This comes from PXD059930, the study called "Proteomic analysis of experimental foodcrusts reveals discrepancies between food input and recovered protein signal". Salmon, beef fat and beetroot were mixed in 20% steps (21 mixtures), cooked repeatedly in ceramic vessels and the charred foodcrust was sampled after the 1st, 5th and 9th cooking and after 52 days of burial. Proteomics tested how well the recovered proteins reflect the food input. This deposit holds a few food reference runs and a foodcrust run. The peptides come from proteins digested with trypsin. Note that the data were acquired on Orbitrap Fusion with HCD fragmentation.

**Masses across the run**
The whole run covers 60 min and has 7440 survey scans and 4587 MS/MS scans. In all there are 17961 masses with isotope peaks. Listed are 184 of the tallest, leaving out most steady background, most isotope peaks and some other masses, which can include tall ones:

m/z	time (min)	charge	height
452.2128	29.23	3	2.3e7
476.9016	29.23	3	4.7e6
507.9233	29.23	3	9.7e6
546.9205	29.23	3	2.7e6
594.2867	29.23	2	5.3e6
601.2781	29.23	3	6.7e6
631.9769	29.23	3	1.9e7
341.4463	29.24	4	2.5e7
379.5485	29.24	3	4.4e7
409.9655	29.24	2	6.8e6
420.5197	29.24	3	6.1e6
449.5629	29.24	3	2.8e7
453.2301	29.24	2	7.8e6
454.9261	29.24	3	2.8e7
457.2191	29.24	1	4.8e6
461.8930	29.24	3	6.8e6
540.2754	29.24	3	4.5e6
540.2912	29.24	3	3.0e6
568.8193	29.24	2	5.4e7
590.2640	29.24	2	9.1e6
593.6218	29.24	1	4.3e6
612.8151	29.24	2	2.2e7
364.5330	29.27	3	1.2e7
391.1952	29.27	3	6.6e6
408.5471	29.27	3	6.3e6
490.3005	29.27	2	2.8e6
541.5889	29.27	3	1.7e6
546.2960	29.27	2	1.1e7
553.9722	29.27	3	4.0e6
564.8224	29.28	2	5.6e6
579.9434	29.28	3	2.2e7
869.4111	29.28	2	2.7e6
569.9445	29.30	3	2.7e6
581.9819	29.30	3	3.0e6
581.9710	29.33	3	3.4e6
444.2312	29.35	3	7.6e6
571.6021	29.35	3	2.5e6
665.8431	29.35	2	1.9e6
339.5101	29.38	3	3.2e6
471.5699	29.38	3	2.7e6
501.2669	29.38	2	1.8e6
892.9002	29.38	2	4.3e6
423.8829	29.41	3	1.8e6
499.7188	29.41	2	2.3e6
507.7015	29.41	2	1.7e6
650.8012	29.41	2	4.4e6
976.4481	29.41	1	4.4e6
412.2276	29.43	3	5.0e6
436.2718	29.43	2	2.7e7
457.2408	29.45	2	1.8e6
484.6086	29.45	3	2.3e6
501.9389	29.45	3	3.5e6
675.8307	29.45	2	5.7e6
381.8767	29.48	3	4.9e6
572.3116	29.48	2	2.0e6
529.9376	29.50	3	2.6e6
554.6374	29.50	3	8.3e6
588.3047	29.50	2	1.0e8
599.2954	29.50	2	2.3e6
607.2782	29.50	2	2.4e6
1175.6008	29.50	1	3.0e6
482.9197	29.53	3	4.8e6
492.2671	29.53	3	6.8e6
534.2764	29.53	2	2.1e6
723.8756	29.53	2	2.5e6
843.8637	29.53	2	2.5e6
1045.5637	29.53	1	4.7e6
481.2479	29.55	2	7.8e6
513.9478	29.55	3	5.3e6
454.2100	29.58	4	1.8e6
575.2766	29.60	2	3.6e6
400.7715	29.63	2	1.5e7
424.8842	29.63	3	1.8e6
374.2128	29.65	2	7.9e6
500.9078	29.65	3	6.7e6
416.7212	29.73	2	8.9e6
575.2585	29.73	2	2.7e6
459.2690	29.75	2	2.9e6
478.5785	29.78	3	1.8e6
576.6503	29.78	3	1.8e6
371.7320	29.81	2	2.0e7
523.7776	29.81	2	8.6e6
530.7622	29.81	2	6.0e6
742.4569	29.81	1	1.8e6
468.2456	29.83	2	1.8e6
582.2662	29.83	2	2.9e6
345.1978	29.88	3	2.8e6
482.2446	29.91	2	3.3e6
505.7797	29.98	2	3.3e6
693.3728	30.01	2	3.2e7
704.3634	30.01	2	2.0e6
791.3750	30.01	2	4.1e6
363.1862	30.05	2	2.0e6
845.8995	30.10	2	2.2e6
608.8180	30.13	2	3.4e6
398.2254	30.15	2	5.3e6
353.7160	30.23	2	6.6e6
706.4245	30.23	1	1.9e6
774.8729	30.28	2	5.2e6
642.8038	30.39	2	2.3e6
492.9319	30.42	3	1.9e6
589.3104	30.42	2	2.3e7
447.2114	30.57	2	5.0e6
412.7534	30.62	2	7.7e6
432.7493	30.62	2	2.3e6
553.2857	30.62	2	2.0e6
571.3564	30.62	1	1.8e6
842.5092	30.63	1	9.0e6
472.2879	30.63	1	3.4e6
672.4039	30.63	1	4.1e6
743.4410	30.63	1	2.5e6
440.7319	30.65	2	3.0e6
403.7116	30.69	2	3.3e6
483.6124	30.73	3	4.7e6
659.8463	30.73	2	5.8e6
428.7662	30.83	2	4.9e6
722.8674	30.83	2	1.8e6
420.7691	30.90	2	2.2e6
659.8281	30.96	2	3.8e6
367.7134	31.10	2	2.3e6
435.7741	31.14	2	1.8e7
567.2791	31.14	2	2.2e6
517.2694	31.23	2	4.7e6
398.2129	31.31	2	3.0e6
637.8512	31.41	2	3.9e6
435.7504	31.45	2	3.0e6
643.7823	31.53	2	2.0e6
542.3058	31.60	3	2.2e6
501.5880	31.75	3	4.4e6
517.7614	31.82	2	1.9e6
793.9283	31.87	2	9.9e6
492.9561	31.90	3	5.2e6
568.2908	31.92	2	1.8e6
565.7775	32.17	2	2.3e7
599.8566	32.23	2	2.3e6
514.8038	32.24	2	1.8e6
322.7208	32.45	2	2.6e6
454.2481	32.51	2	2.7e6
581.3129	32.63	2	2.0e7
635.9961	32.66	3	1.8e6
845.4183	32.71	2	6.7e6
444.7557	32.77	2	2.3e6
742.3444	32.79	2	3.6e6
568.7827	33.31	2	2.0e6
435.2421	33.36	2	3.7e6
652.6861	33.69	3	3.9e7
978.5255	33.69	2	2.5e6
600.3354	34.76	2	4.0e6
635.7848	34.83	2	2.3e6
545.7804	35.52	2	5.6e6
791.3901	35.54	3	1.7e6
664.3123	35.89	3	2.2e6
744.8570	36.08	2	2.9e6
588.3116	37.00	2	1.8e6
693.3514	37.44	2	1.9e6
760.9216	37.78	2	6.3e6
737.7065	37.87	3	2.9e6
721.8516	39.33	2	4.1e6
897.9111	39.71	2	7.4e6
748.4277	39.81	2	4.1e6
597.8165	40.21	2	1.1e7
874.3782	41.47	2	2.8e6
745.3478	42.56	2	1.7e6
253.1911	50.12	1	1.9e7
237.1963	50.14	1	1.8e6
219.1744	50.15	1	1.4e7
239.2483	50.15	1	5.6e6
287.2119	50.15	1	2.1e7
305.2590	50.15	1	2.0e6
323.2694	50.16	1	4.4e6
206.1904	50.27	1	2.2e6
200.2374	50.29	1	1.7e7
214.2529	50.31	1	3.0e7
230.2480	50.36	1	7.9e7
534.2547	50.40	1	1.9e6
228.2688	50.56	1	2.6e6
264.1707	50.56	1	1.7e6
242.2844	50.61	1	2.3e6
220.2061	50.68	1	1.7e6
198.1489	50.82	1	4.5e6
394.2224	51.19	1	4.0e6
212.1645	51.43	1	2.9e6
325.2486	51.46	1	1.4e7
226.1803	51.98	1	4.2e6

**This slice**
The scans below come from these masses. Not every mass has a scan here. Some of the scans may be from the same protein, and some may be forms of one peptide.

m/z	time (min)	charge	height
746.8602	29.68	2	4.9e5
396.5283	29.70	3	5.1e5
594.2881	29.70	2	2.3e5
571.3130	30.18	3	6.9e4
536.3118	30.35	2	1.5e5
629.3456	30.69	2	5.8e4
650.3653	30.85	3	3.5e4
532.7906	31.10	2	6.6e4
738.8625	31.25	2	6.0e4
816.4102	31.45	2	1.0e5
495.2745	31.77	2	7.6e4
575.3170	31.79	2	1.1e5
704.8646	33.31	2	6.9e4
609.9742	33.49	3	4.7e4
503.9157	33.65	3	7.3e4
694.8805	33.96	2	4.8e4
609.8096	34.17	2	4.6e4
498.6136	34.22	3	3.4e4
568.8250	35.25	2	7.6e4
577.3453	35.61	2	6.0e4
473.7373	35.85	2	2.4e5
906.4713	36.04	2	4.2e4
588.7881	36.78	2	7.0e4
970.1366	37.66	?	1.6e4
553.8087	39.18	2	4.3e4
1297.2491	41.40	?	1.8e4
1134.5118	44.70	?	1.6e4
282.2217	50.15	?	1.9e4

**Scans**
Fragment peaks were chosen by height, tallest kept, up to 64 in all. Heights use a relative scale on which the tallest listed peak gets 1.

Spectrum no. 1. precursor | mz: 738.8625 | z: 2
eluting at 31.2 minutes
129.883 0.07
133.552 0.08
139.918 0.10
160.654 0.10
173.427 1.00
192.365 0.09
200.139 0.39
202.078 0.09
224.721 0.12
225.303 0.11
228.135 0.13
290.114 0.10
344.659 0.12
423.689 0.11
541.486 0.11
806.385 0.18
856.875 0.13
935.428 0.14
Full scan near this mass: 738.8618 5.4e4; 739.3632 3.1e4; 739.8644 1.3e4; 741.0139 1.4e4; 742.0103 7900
Peak identities: 200.139: a2 | 228.135: b2 | 806.385: y8 | 935.428: y9
First choice: NLSNLEGTEADSVK
P(correct): 0.60

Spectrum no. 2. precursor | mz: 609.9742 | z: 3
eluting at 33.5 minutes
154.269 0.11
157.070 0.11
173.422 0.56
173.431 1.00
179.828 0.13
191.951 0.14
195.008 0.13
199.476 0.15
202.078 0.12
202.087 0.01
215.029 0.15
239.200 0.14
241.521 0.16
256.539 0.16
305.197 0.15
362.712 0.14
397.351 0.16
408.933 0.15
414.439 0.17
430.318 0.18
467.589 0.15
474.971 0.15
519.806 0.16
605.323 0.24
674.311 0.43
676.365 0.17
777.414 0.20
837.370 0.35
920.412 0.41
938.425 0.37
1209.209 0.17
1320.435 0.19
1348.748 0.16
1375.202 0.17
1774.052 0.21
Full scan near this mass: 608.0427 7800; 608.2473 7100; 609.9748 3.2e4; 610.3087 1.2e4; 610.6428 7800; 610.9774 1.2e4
Peak identities: 605.323: y6 | 674.311: b6 | 676.365: y7 | 777.414: y8 | 837.370: b7 | 920.412: b8-H2O | 938.425: b8
First choice: RDDSSLYTITASNSLGK
P(correct): 0.90

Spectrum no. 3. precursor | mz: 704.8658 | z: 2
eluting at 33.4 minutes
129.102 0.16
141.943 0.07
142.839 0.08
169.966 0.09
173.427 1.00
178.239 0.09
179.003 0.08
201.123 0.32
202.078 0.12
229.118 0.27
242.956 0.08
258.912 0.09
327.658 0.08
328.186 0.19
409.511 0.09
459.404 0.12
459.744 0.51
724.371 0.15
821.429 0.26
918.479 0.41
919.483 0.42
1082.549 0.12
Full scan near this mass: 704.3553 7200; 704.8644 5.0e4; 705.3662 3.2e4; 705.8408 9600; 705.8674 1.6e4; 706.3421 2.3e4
Peak identities: 201.123: a2 | 229.118: b2 | 328.186: b3 | 459.744: y9 2+ | 724.371: y7 | 821.429: y8 | 918.479: y9 | 919.483: y9 13C
First choice: DIVYPPGPPSNPR
P(correct): 0.90

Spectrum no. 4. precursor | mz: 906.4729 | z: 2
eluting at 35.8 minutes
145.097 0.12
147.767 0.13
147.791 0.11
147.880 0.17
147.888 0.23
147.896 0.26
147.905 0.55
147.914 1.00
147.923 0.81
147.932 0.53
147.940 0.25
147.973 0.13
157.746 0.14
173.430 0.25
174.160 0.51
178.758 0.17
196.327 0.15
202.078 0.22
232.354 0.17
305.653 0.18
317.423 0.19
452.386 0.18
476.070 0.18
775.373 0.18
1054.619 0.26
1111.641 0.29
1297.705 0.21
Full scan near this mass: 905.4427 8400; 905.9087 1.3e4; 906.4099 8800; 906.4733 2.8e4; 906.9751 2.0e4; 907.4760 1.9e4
Peak identities: 1054.619: y10 | 1111.641: y11 | 1297.705: y13
First choice: AINESGEGPPSELTVIAK
P(correct): 0.60

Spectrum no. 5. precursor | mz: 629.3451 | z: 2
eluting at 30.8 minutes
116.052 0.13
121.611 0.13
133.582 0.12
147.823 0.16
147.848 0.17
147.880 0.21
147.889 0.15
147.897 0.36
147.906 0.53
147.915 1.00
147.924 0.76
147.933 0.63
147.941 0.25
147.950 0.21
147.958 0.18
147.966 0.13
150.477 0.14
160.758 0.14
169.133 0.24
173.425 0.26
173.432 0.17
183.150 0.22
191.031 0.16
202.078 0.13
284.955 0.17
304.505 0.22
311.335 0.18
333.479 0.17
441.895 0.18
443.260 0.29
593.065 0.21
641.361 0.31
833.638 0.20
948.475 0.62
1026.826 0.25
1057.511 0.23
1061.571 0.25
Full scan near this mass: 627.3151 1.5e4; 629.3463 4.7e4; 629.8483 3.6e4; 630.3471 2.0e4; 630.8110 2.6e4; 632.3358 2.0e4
Peak identities: 169.133: a2 | 443.260: y4 | 641.361: y6 | 948.475: y9 | 1061.571: y10
First choice: VPISGYPTPQAK
P(correct): 0.90

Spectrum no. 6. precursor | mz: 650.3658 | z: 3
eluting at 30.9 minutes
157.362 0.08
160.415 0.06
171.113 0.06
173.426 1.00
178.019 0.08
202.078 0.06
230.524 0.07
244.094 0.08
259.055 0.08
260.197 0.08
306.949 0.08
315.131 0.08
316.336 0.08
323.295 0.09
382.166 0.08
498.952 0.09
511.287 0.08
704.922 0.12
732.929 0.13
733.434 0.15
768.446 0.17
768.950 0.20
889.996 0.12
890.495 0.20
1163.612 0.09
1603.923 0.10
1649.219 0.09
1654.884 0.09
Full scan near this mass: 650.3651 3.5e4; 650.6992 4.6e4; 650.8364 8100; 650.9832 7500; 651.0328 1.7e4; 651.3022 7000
Peak identities: 171.113: b2 | 260.197: y2 | 732.929: y15 2+ | 733.434: y15 2+ 13C | 768.446: y16 2+ | 768.950: y16 2+ 13C | 889.996: y18 2+ | 890.495: y18 2+ 13C
First choice: AVNEAGPSRPSATAGPIIIK
P(correct): 0.60

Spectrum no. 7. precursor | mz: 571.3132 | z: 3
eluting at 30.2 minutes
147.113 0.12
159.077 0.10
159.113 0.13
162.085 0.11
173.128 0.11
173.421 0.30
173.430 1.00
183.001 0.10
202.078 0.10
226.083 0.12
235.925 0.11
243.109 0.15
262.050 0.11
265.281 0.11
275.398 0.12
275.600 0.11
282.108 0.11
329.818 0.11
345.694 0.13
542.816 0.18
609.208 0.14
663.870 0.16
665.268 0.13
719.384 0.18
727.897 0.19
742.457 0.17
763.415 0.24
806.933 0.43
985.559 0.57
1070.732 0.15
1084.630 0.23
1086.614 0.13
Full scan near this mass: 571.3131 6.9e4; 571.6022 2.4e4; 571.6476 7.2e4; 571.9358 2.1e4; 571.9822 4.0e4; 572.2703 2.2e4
Peak identities: 147.113: y1 | 159.077: int SA | 159.113: a2 | 243.109: int QN | 542.816: y10 2+ | 663.870: y12 2+ | 719.384: y13-NH3 2+ | 727.897: y13 2+ | 742.457: y7 | 763.415: y14 2+ | 806.933: y15 2+ | 985.559: y9 | 1084.630: y10
First choice: VSAQNQVGWGRPATLK
P(correct): 0.99

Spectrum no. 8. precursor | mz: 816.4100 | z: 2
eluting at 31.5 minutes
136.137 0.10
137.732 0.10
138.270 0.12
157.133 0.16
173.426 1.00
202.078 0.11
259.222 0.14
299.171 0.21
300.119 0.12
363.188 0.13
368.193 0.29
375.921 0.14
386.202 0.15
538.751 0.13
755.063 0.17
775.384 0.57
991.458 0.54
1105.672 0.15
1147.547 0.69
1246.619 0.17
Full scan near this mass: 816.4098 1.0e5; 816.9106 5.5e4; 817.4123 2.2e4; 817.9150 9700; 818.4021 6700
Peak identities: 157.133: a2 | 299.171: b3 | 300.119: int PSD | 363.188: y3 | 368.193: b4-H2O | 386.202: b4 | 775.384: y7 | 991.458: y9 | 1147.547: y11 | 1246.619: y12
First choice: AINSVGVSEPSDISEK
P(correct): 0.90

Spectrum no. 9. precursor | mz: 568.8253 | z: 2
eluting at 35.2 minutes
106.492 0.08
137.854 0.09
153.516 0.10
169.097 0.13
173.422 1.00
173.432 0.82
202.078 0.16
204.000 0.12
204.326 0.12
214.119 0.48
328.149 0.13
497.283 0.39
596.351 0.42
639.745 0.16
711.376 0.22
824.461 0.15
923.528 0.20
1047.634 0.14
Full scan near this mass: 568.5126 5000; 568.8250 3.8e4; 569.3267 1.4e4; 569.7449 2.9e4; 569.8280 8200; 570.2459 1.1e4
Peak identities: 214.119: b2 | 497.283: y5 | 596.351: y6 | 711.376: y7 | 824.461: y8 | 923.528: y9
First choice: VNVLDVPGAPR
P(correct): 0.99

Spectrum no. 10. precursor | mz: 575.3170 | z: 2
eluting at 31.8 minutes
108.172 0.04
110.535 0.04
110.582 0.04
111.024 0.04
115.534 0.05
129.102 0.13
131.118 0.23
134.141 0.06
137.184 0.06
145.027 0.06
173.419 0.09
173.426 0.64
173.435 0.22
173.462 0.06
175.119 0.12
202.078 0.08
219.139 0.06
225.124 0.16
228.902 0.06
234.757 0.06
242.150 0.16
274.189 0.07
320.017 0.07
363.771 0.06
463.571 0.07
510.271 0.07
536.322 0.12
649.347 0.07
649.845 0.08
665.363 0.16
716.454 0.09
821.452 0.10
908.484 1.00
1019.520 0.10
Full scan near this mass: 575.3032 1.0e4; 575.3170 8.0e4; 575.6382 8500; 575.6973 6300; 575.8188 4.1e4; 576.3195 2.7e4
Peak identities: 175.119: y1 | 225.124: b2-NH3 | 242.150: b2 | 274.189: y2 | 536.322: y4 | 665.363: y5 | 821.452: y7 | 908.484: y8 | 1019.520: y9-NH3
First choice: LQSGVEYVVR
P(correct): 0.99

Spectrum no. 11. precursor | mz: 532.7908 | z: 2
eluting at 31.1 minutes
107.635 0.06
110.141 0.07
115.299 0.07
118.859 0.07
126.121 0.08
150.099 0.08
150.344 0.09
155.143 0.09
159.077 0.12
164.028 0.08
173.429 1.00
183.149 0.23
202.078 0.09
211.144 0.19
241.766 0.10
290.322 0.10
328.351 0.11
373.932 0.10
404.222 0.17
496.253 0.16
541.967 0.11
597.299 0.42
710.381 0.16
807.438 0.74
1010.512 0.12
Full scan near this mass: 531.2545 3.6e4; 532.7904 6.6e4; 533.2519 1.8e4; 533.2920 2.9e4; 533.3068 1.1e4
Peak identities: 159.077: b2 | 404.222: y7 2+ | 496.253: y4 | 597.299: y5 | 710.381: y6 | 807.438: y7
First choice: TGVPLTTGYR
P(correct): 0.99

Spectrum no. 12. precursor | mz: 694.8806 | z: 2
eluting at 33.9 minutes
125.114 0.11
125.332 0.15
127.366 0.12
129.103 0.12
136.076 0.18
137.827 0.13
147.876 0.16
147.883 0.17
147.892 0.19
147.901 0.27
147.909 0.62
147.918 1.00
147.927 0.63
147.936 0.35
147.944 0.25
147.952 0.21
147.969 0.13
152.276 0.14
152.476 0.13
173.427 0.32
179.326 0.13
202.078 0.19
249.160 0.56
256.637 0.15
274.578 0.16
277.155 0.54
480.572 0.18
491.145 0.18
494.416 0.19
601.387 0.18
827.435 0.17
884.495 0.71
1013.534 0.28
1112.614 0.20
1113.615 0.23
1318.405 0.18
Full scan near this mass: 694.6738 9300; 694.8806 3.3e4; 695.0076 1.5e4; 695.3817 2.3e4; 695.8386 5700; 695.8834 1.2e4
Peak identities: 136.076: Imm-Y | 249.160: a2 | 277.155: b2 | 884.495: y9 | 1013.534: y10 | 1112.614: y11 | 1113.615: y11 13C
First choice: LYVEPTAIAGAQR
P(correct): 0.90

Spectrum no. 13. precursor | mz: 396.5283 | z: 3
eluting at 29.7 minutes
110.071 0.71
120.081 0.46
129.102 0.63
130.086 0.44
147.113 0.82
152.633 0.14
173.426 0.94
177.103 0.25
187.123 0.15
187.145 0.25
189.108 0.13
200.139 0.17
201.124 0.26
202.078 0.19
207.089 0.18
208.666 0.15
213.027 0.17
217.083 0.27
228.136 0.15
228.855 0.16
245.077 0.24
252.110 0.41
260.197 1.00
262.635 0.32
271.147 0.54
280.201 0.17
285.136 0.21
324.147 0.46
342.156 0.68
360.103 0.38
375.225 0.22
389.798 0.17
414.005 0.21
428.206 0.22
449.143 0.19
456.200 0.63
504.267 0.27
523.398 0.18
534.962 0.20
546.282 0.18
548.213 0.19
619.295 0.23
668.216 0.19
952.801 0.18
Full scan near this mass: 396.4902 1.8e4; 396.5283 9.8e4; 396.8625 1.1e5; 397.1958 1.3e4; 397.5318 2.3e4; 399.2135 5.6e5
Peak identities: 110.071: Imm-H | 120.081: Imm-F | 129.102: y1-H2O | 130.086: y1-NH3 | 147.113: y1 | 177.103: a2 | 200.139: int NI-CO | 217.083: int DE-CO | 228.136: int NI | 245.077: int DE | 252.110: int HN | 260.197: y2 | 285.136: int FH | 324.147: b3-H2O | 342.156: b3 | 360.103: int DED | 375.225: y3 | 428.206: a4 | 456.200: b4 | 504.267: y4 | 619.295: y5
First choice: GFHNIDEDIK
P(correct): 0.99

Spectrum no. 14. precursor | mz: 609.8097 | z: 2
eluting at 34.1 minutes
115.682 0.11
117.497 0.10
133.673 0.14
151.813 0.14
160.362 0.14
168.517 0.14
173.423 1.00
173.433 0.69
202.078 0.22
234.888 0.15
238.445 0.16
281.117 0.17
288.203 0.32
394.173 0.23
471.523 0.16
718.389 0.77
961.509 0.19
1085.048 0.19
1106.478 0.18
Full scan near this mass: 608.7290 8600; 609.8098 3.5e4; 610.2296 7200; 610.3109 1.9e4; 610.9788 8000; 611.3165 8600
Peak identities: 288.203: y2 | 718.389: y6 | 961.509: y9
First choice: EQTAAPAFDLR
P(correct): 0.90

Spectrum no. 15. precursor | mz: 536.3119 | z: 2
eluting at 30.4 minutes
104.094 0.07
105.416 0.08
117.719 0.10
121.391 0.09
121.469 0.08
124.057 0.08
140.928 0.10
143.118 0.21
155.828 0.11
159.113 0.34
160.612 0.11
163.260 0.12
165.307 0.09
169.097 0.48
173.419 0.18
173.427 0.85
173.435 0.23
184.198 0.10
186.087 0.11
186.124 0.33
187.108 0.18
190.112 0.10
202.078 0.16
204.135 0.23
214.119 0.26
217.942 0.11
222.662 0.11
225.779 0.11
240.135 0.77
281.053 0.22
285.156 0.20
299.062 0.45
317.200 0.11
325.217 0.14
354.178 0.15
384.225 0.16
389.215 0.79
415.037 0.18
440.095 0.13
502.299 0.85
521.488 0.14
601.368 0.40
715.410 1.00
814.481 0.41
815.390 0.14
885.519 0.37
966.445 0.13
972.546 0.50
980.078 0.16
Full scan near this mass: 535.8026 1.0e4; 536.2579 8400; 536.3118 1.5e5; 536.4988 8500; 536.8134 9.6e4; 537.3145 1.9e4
Peak identities: 159.113: a2 | 169.097: b2-H2O | 186.087: int GQ | 186.124: y2-H2O | 187.108: b2 | 204.135: y2 | 214.119: int VN | 240.135: b3-H2O | 285.156: int AVN | 384.225: int AVNV | 389.215: y4 | 502.299: y5 | 601.368: y6 | 715.410: y7 | 814.481: y8 | 885.519: y9 | 972.546: y10
First choice: VSAVNVIGQGK
P(correct): 0.99

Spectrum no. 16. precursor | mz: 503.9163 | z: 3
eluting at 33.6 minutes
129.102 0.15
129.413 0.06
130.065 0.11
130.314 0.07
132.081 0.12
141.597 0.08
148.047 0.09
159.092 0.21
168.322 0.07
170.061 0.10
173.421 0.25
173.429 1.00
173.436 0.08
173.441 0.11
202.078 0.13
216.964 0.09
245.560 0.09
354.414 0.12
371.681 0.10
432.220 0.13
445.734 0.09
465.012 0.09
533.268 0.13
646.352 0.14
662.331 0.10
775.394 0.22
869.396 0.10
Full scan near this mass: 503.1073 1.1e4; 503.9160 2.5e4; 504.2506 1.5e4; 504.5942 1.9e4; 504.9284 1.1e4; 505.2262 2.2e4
Peak identities: 159.092: Imm-W | 432.220: y4 | 533.268: y5 | 646.352: y6 | 662.331: y12 2+ | 775.394: y7
First choice: WSFADKELTAGER
P(correct): 0.90

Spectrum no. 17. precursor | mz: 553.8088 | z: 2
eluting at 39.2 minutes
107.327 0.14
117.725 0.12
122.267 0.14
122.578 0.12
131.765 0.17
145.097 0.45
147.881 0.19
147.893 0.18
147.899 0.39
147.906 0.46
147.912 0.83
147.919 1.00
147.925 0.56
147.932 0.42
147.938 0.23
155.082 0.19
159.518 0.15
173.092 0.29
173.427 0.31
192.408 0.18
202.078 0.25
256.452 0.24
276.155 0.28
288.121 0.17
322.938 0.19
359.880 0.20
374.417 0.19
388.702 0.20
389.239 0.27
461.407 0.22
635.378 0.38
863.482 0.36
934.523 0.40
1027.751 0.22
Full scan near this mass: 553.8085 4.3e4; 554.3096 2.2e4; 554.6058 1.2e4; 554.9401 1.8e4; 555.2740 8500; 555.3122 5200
Peak identities: 145.097: a2 | 155.082: b2-H2O | 173.092: b2 | 276.155: y2 | 288.121: int TAD | 389.239: y3 | 635.378: y5 | 863.482: y7 | 934.523: y8
First choice: ATADLFVLEK
P(correct): 0.99

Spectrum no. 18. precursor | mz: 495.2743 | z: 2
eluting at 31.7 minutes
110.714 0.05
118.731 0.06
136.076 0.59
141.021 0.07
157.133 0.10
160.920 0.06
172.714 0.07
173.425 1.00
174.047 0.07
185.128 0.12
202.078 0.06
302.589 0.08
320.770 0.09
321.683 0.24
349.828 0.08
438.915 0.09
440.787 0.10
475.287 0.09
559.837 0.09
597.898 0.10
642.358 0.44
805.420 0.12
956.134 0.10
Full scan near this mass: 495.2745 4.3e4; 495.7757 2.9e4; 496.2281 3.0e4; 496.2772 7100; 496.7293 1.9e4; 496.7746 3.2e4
Peak identities: 136.076: Imm-Y | 157.133: a2 | 185.128: b2 | 321.683: y6 2+ | 642.358: y6 | 805.420: y7
First choice: IAYPAEGLR
P(correct): 0.90

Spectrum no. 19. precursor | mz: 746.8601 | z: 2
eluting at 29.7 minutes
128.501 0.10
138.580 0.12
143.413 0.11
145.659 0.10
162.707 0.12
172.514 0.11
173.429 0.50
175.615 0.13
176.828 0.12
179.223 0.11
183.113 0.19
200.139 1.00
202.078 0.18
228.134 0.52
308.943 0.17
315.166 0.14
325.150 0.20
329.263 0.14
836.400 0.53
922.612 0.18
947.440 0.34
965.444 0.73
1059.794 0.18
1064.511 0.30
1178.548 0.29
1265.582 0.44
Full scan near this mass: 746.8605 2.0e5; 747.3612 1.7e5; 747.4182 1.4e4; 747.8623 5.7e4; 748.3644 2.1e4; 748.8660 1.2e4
Peak identities: 200.139: a2 | 228.134: b2 | 315.166: b3 | 836.400: y8 | 947.440: y9-H2O | 965.444: y9 | 1064.511: y10 | 1178.548: y11 | 1265.582: y12
First choice: NLSNVEGTETDSVK
P(correct): 0.90

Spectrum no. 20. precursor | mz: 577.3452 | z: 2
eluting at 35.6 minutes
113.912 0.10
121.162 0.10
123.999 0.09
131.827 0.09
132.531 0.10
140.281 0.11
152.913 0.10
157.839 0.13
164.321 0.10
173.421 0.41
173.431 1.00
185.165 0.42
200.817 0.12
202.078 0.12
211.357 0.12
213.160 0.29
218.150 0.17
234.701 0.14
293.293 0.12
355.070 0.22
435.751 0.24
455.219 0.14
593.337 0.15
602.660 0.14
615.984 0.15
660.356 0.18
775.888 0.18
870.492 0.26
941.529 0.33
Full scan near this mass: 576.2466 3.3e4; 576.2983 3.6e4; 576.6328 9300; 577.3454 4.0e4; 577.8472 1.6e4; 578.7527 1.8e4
Peak identities: 185.165: a2 | 213.160: b2 | 218.150: y2 | 435.751: y8 2+ | 660.356: y6 | 870.492: y8 | 941.529: y9
First choice: LVAPIVEVDAK
P(correct): 0.90

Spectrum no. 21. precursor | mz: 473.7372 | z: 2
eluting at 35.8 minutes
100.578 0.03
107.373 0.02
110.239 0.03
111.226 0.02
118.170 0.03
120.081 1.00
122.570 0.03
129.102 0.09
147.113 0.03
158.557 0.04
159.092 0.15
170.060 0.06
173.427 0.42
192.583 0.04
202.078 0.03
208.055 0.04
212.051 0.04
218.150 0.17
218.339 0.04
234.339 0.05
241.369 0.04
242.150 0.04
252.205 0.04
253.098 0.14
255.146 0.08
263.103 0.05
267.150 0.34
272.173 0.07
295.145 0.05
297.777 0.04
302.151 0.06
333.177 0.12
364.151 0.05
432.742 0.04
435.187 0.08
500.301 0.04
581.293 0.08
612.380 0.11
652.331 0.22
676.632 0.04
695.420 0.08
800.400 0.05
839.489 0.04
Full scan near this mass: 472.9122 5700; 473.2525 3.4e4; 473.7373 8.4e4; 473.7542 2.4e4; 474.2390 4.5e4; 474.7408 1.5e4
Peak identities: 120.081: Imm-F | 129.102: y1-H2O | 147.113: y1 | 218.150: y2 | 263.103: int FD | 267.150: a2 | 295.145: b2 | 333.177: y3 | 364.151: int TFD | 435.187: int ATFD | 581.293: y5 | 652.331: y6
First choice: FFATFDAK
P(correct): 0.98

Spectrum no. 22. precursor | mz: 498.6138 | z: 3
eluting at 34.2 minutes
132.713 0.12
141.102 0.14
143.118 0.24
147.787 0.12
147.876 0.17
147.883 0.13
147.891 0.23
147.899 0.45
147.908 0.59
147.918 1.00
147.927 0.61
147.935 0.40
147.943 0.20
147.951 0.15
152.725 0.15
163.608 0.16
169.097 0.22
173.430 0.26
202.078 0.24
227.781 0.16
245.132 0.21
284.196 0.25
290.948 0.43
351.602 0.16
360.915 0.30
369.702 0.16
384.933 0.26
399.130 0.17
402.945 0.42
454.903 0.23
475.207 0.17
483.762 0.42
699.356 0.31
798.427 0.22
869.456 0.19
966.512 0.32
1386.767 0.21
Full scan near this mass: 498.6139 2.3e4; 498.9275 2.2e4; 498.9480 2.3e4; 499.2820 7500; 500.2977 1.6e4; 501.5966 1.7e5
Peak identities: 143.118: a2 | 284.196: b3 | 483.762: y10 2+ | 699.356: y7 | 798.427: y8 | 869.456: y9 | 966.512: y10
First choice: AVLMIPAVTAAHSGR
P(correct): 0.90

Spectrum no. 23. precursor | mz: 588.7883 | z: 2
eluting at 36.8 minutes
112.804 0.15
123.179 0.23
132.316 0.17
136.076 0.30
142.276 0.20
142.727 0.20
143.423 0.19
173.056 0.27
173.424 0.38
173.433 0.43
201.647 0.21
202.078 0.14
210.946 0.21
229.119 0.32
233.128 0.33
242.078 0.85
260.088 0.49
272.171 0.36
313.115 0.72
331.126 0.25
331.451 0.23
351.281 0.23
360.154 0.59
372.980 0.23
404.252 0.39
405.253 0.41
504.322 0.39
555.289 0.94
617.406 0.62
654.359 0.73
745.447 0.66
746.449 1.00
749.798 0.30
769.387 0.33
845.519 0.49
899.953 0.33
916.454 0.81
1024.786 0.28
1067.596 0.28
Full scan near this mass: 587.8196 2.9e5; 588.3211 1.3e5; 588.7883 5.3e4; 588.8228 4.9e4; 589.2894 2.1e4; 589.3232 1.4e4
Peak identities: 136.076: Imm-Y | 233.128: a2 | 272.171: y2 | 360.154: int PFD | 555.289: y5 | 654.359: y6 | 769.387: y7 | 916.454: y8
First choice: YPFDVPGEPR
P(correct): 0.99

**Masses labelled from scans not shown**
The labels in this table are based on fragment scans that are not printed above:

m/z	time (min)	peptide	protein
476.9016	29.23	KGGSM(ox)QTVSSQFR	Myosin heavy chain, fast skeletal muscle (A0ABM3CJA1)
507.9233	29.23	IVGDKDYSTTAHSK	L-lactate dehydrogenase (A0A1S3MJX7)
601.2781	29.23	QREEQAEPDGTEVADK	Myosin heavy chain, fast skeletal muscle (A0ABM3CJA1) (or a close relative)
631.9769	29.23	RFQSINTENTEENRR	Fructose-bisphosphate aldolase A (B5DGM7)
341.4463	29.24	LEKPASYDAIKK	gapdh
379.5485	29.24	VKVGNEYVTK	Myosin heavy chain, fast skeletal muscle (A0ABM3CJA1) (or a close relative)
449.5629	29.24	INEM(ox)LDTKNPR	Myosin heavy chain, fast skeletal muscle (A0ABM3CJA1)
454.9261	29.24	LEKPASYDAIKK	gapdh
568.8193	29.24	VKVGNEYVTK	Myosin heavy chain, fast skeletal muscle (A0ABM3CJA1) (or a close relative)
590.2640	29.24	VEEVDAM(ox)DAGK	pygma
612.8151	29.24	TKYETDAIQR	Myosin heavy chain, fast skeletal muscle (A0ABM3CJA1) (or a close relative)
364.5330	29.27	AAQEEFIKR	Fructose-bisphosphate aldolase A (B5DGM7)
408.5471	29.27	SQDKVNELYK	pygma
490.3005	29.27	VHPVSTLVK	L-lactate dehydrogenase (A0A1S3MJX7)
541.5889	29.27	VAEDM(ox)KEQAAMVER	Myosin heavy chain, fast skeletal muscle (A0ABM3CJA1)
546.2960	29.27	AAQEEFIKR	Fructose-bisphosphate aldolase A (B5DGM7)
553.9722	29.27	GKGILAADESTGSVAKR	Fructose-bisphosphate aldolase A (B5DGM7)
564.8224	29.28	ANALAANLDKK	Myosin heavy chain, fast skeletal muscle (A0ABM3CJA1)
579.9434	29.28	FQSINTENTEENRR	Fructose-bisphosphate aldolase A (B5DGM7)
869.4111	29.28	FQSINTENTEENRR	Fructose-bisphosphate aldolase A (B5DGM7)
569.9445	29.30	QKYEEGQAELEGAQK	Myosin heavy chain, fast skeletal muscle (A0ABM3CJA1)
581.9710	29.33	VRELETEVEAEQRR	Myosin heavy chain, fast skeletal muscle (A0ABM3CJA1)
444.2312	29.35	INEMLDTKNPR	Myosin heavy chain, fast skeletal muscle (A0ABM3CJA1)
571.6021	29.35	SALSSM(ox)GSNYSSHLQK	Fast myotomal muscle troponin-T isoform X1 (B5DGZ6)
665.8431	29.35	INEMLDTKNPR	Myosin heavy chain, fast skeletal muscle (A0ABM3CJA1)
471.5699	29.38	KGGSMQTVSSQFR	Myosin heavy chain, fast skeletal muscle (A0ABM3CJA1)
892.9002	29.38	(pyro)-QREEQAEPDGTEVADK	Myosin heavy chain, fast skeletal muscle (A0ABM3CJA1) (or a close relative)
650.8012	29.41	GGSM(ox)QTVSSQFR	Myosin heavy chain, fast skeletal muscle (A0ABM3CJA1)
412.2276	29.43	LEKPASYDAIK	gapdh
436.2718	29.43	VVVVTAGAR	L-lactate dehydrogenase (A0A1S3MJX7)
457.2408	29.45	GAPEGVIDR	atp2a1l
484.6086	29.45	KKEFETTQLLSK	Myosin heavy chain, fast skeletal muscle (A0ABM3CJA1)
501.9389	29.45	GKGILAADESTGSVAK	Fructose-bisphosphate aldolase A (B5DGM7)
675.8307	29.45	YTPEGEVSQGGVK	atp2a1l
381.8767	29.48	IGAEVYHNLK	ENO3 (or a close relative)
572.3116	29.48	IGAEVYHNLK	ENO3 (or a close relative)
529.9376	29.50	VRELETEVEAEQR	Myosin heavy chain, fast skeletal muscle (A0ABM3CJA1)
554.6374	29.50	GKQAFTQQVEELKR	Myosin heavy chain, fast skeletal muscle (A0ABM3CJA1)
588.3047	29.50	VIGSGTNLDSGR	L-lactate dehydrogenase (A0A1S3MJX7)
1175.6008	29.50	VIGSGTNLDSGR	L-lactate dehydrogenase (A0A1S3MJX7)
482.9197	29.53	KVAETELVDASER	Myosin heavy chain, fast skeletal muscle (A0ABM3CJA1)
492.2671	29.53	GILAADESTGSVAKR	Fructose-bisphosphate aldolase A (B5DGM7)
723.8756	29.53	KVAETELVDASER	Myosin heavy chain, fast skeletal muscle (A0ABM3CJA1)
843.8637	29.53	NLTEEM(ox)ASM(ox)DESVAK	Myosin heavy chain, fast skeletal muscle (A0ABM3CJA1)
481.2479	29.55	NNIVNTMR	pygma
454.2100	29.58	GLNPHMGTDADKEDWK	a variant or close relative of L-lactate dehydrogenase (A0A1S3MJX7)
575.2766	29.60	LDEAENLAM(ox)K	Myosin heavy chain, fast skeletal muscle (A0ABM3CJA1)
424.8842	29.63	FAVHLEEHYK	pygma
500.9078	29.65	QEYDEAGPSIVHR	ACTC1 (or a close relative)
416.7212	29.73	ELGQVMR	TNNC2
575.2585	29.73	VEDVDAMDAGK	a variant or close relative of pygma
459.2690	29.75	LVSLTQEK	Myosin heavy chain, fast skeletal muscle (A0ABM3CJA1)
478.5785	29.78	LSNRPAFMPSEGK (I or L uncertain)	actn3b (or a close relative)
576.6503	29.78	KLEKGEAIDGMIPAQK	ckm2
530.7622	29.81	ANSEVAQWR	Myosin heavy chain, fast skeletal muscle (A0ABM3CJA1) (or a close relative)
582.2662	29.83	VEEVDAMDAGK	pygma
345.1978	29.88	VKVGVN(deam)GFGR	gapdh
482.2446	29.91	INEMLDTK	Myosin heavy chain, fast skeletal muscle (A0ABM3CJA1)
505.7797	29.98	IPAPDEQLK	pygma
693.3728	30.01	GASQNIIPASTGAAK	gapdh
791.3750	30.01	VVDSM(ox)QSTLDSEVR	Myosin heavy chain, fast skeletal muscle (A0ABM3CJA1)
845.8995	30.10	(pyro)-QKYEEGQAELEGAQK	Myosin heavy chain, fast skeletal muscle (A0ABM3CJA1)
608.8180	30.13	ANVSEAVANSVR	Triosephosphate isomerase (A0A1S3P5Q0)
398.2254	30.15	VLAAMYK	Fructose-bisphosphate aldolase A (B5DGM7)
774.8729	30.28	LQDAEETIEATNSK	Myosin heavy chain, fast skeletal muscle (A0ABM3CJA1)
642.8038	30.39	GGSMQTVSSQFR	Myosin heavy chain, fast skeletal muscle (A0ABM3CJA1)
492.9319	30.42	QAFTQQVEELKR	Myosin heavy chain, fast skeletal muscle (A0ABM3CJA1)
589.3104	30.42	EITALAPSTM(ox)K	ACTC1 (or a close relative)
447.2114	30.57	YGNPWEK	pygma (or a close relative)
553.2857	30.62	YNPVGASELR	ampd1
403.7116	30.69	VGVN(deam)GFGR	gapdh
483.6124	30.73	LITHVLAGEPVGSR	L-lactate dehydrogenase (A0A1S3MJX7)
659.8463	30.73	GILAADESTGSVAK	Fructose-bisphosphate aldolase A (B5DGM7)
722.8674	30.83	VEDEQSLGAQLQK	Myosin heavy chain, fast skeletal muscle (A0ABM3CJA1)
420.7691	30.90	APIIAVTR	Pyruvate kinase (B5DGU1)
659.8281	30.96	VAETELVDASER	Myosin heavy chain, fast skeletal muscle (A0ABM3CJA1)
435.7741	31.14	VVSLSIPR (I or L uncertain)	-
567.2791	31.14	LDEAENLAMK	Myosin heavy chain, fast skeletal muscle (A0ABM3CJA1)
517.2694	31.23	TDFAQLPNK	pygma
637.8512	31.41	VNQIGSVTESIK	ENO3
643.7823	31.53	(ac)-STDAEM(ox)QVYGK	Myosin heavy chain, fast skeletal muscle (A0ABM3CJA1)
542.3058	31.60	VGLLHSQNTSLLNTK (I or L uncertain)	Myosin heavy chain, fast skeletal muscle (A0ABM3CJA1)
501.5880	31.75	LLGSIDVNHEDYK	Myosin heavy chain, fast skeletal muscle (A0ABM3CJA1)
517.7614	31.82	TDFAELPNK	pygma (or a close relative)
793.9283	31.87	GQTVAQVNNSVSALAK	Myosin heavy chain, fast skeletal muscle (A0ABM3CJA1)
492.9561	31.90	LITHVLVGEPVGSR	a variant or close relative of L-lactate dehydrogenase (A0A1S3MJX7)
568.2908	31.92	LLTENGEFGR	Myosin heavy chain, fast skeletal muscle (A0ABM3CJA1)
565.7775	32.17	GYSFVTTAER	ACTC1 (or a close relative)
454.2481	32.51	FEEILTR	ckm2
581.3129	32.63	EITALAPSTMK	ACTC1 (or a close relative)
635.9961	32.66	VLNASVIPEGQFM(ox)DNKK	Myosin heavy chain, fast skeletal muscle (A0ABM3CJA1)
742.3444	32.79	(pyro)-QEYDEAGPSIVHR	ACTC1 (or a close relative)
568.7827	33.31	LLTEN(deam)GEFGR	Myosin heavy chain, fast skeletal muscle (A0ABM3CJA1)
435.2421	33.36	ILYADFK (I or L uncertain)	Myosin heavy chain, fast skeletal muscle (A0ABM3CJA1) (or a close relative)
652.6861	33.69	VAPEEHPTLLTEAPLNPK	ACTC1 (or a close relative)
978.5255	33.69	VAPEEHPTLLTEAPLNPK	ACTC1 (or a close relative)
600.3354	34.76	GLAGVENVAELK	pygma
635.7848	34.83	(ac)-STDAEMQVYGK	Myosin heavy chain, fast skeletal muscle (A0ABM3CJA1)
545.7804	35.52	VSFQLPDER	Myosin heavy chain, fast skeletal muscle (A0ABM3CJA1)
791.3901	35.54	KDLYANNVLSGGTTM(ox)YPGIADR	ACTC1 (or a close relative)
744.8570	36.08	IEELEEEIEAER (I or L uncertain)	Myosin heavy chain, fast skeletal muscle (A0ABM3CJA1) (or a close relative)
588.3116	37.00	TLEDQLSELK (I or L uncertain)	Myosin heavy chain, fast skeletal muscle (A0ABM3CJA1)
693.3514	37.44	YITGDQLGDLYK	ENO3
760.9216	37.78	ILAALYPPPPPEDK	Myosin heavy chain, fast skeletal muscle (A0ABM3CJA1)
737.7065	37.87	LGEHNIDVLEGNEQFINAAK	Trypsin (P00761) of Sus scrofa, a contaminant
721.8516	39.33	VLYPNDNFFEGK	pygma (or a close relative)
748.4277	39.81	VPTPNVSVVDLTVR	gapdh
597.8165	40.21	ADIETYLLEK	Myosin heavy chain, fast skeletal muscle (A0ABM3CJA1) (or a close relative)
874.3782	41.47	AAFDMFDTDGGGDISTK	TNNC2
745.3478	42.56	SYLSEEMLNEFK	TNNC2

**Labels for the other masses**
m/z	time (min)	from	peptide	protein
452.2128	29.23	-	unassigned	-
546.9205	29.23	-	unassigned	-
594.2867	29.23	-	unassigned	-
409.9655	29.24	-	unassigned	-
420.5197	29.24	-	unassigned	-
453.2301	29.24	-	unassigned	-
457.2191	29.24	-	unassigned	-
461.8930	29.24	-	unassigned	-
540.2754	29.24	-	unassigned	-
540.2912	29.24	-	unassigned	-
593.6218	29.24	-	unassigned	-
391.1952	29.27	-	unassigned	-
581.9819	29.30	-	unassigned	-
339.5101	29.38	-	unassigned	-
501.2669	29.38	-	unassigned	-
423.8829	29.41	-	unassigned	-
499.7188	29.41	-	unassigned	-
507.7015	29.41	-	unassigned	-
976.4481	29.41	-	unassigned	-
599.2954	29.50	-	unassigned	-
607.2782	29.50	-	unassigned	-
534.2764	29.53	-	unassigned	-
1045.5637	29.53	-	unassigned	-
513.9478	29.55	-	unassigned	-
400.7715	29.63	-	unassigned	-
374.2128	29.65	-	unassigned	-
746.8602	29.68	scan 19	NLSNVEGTETDSVK	ttn.2
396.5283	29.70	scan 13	GFHNIDEDIK	Calsequestrin (B5DGD8)
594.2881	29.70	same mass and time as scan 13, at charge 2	GFHNIDEDIK	Calsequestrin (B5DGD8)
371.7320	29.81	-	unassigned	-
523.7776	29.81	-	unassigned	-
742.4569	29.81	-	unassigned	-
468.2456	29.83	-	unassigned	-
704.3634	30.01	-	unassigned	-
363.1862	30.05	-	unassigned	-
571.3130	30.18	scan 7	VSAQNQVGWGRPATLK	ttn.2
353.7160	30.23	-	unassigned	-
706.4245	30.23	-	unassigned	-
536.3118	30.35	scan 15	VSAVNVIGQGK	ttn.2
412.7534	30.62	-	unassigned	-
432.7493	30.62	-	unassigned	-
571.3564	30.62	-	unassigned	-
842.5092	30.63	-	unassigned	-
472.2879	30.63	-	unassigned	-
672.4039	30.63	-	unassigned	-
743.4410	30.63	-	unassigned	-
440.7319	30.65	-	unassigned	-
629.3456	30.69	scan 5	VPISGYPTPQAK	a variant or close relative of ttn.2
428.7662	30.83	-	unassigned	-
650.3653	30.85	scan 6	AVNEAGPSRPSATAGPIIIK (uncertain)	ttn.2, if the peptide is right
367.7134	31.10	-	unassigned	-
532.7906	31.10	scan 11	TGVPLTTGYR	a variant or close relative of ttn.2
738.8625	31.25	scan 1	NLSNLEGTEADSVK (uncertain)	a variant or close relative of ttn.2, if the peptide is right
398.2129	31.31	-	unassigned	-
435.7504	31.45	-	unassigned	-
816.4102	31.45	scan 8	AINSVGVSEPSDISEK	ttn.2
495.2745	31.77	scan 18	IAYPAEGLR	a variant or close relative of ttn.2
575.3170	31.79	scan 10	LQSGVEYVVR	ttn.2
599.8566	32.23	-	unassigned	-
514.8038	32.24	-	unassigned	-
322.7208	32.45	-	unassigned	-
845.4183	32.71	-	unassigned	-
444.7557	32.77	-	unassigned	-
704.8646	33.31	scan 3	DIVYPPGPPSNPR	ttn.2
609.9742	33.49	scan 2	RDDSSLYTITASNSLGK	ttn.2
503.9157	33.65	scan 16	WSFADKELTAGER	ttn.2
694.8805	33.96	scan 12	LYVEPTAIAGAQR	ttn.2
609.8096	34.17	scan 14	EQTAAPAFDLR	a variant or close relative of ttn.2
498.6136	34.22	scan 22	AVLMIPAVTAAHSGR	ttn.2
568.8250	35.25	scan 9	VNVLDVPGAPR	ttn.2
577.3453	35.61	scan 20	LVAPIVEVDAK	ttn.2
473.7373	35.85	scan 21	FFATFDAK	Calsequestrin (B5DGD8)
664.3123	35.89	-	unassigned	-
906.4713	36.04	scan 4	AINESGEGPPSELTVIAK (uncertain)	ttn.2, if the peptide is right
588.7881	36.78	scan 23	YPFDVPGEPR	ttn.2
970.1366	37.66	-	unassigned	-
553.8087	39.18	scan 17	ATADLFVLEK	ttn.2
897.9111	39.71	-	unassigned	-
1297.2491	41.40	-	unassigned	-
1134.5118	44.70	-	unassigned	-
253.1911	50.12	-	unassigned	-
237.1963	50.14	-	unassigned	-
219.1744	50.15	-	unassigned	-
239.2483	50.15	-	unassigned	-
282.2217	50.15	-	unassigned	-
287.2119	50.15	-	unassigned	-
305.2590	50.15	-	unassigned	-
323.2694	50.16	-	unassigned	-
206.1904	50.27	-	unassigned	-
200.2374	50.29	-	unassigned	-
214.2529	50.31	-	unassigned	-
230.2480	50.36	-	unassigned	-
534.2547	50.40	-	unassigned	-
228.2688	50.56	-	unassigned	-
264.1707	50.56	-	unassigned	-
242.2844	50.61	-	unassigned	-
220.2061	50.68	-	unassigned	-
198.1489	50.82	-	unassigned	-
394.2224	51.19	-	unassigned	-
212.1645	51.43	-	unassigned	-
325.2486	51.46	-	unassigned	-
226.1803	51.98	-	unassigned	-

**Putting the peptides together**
- Scans 2, 3, 5, 7, 8, 9, 10, 11, 12, 14, 15, 16, 17, 18, 19, 20, 22 and 23: 18 peptides of Titin isoform X1 (ttn.2, A0A1S3PNJ9, Salmo salar) or of its close relatives. Scans 1, 4 and 6 may belong here too.
- Scans 13 and 21: 2 peptides of Calsequestrin (LOC100194596, B5DGD8, Salmo salar). These scans cover residues 172-181 and 210-217 of its 445 residues.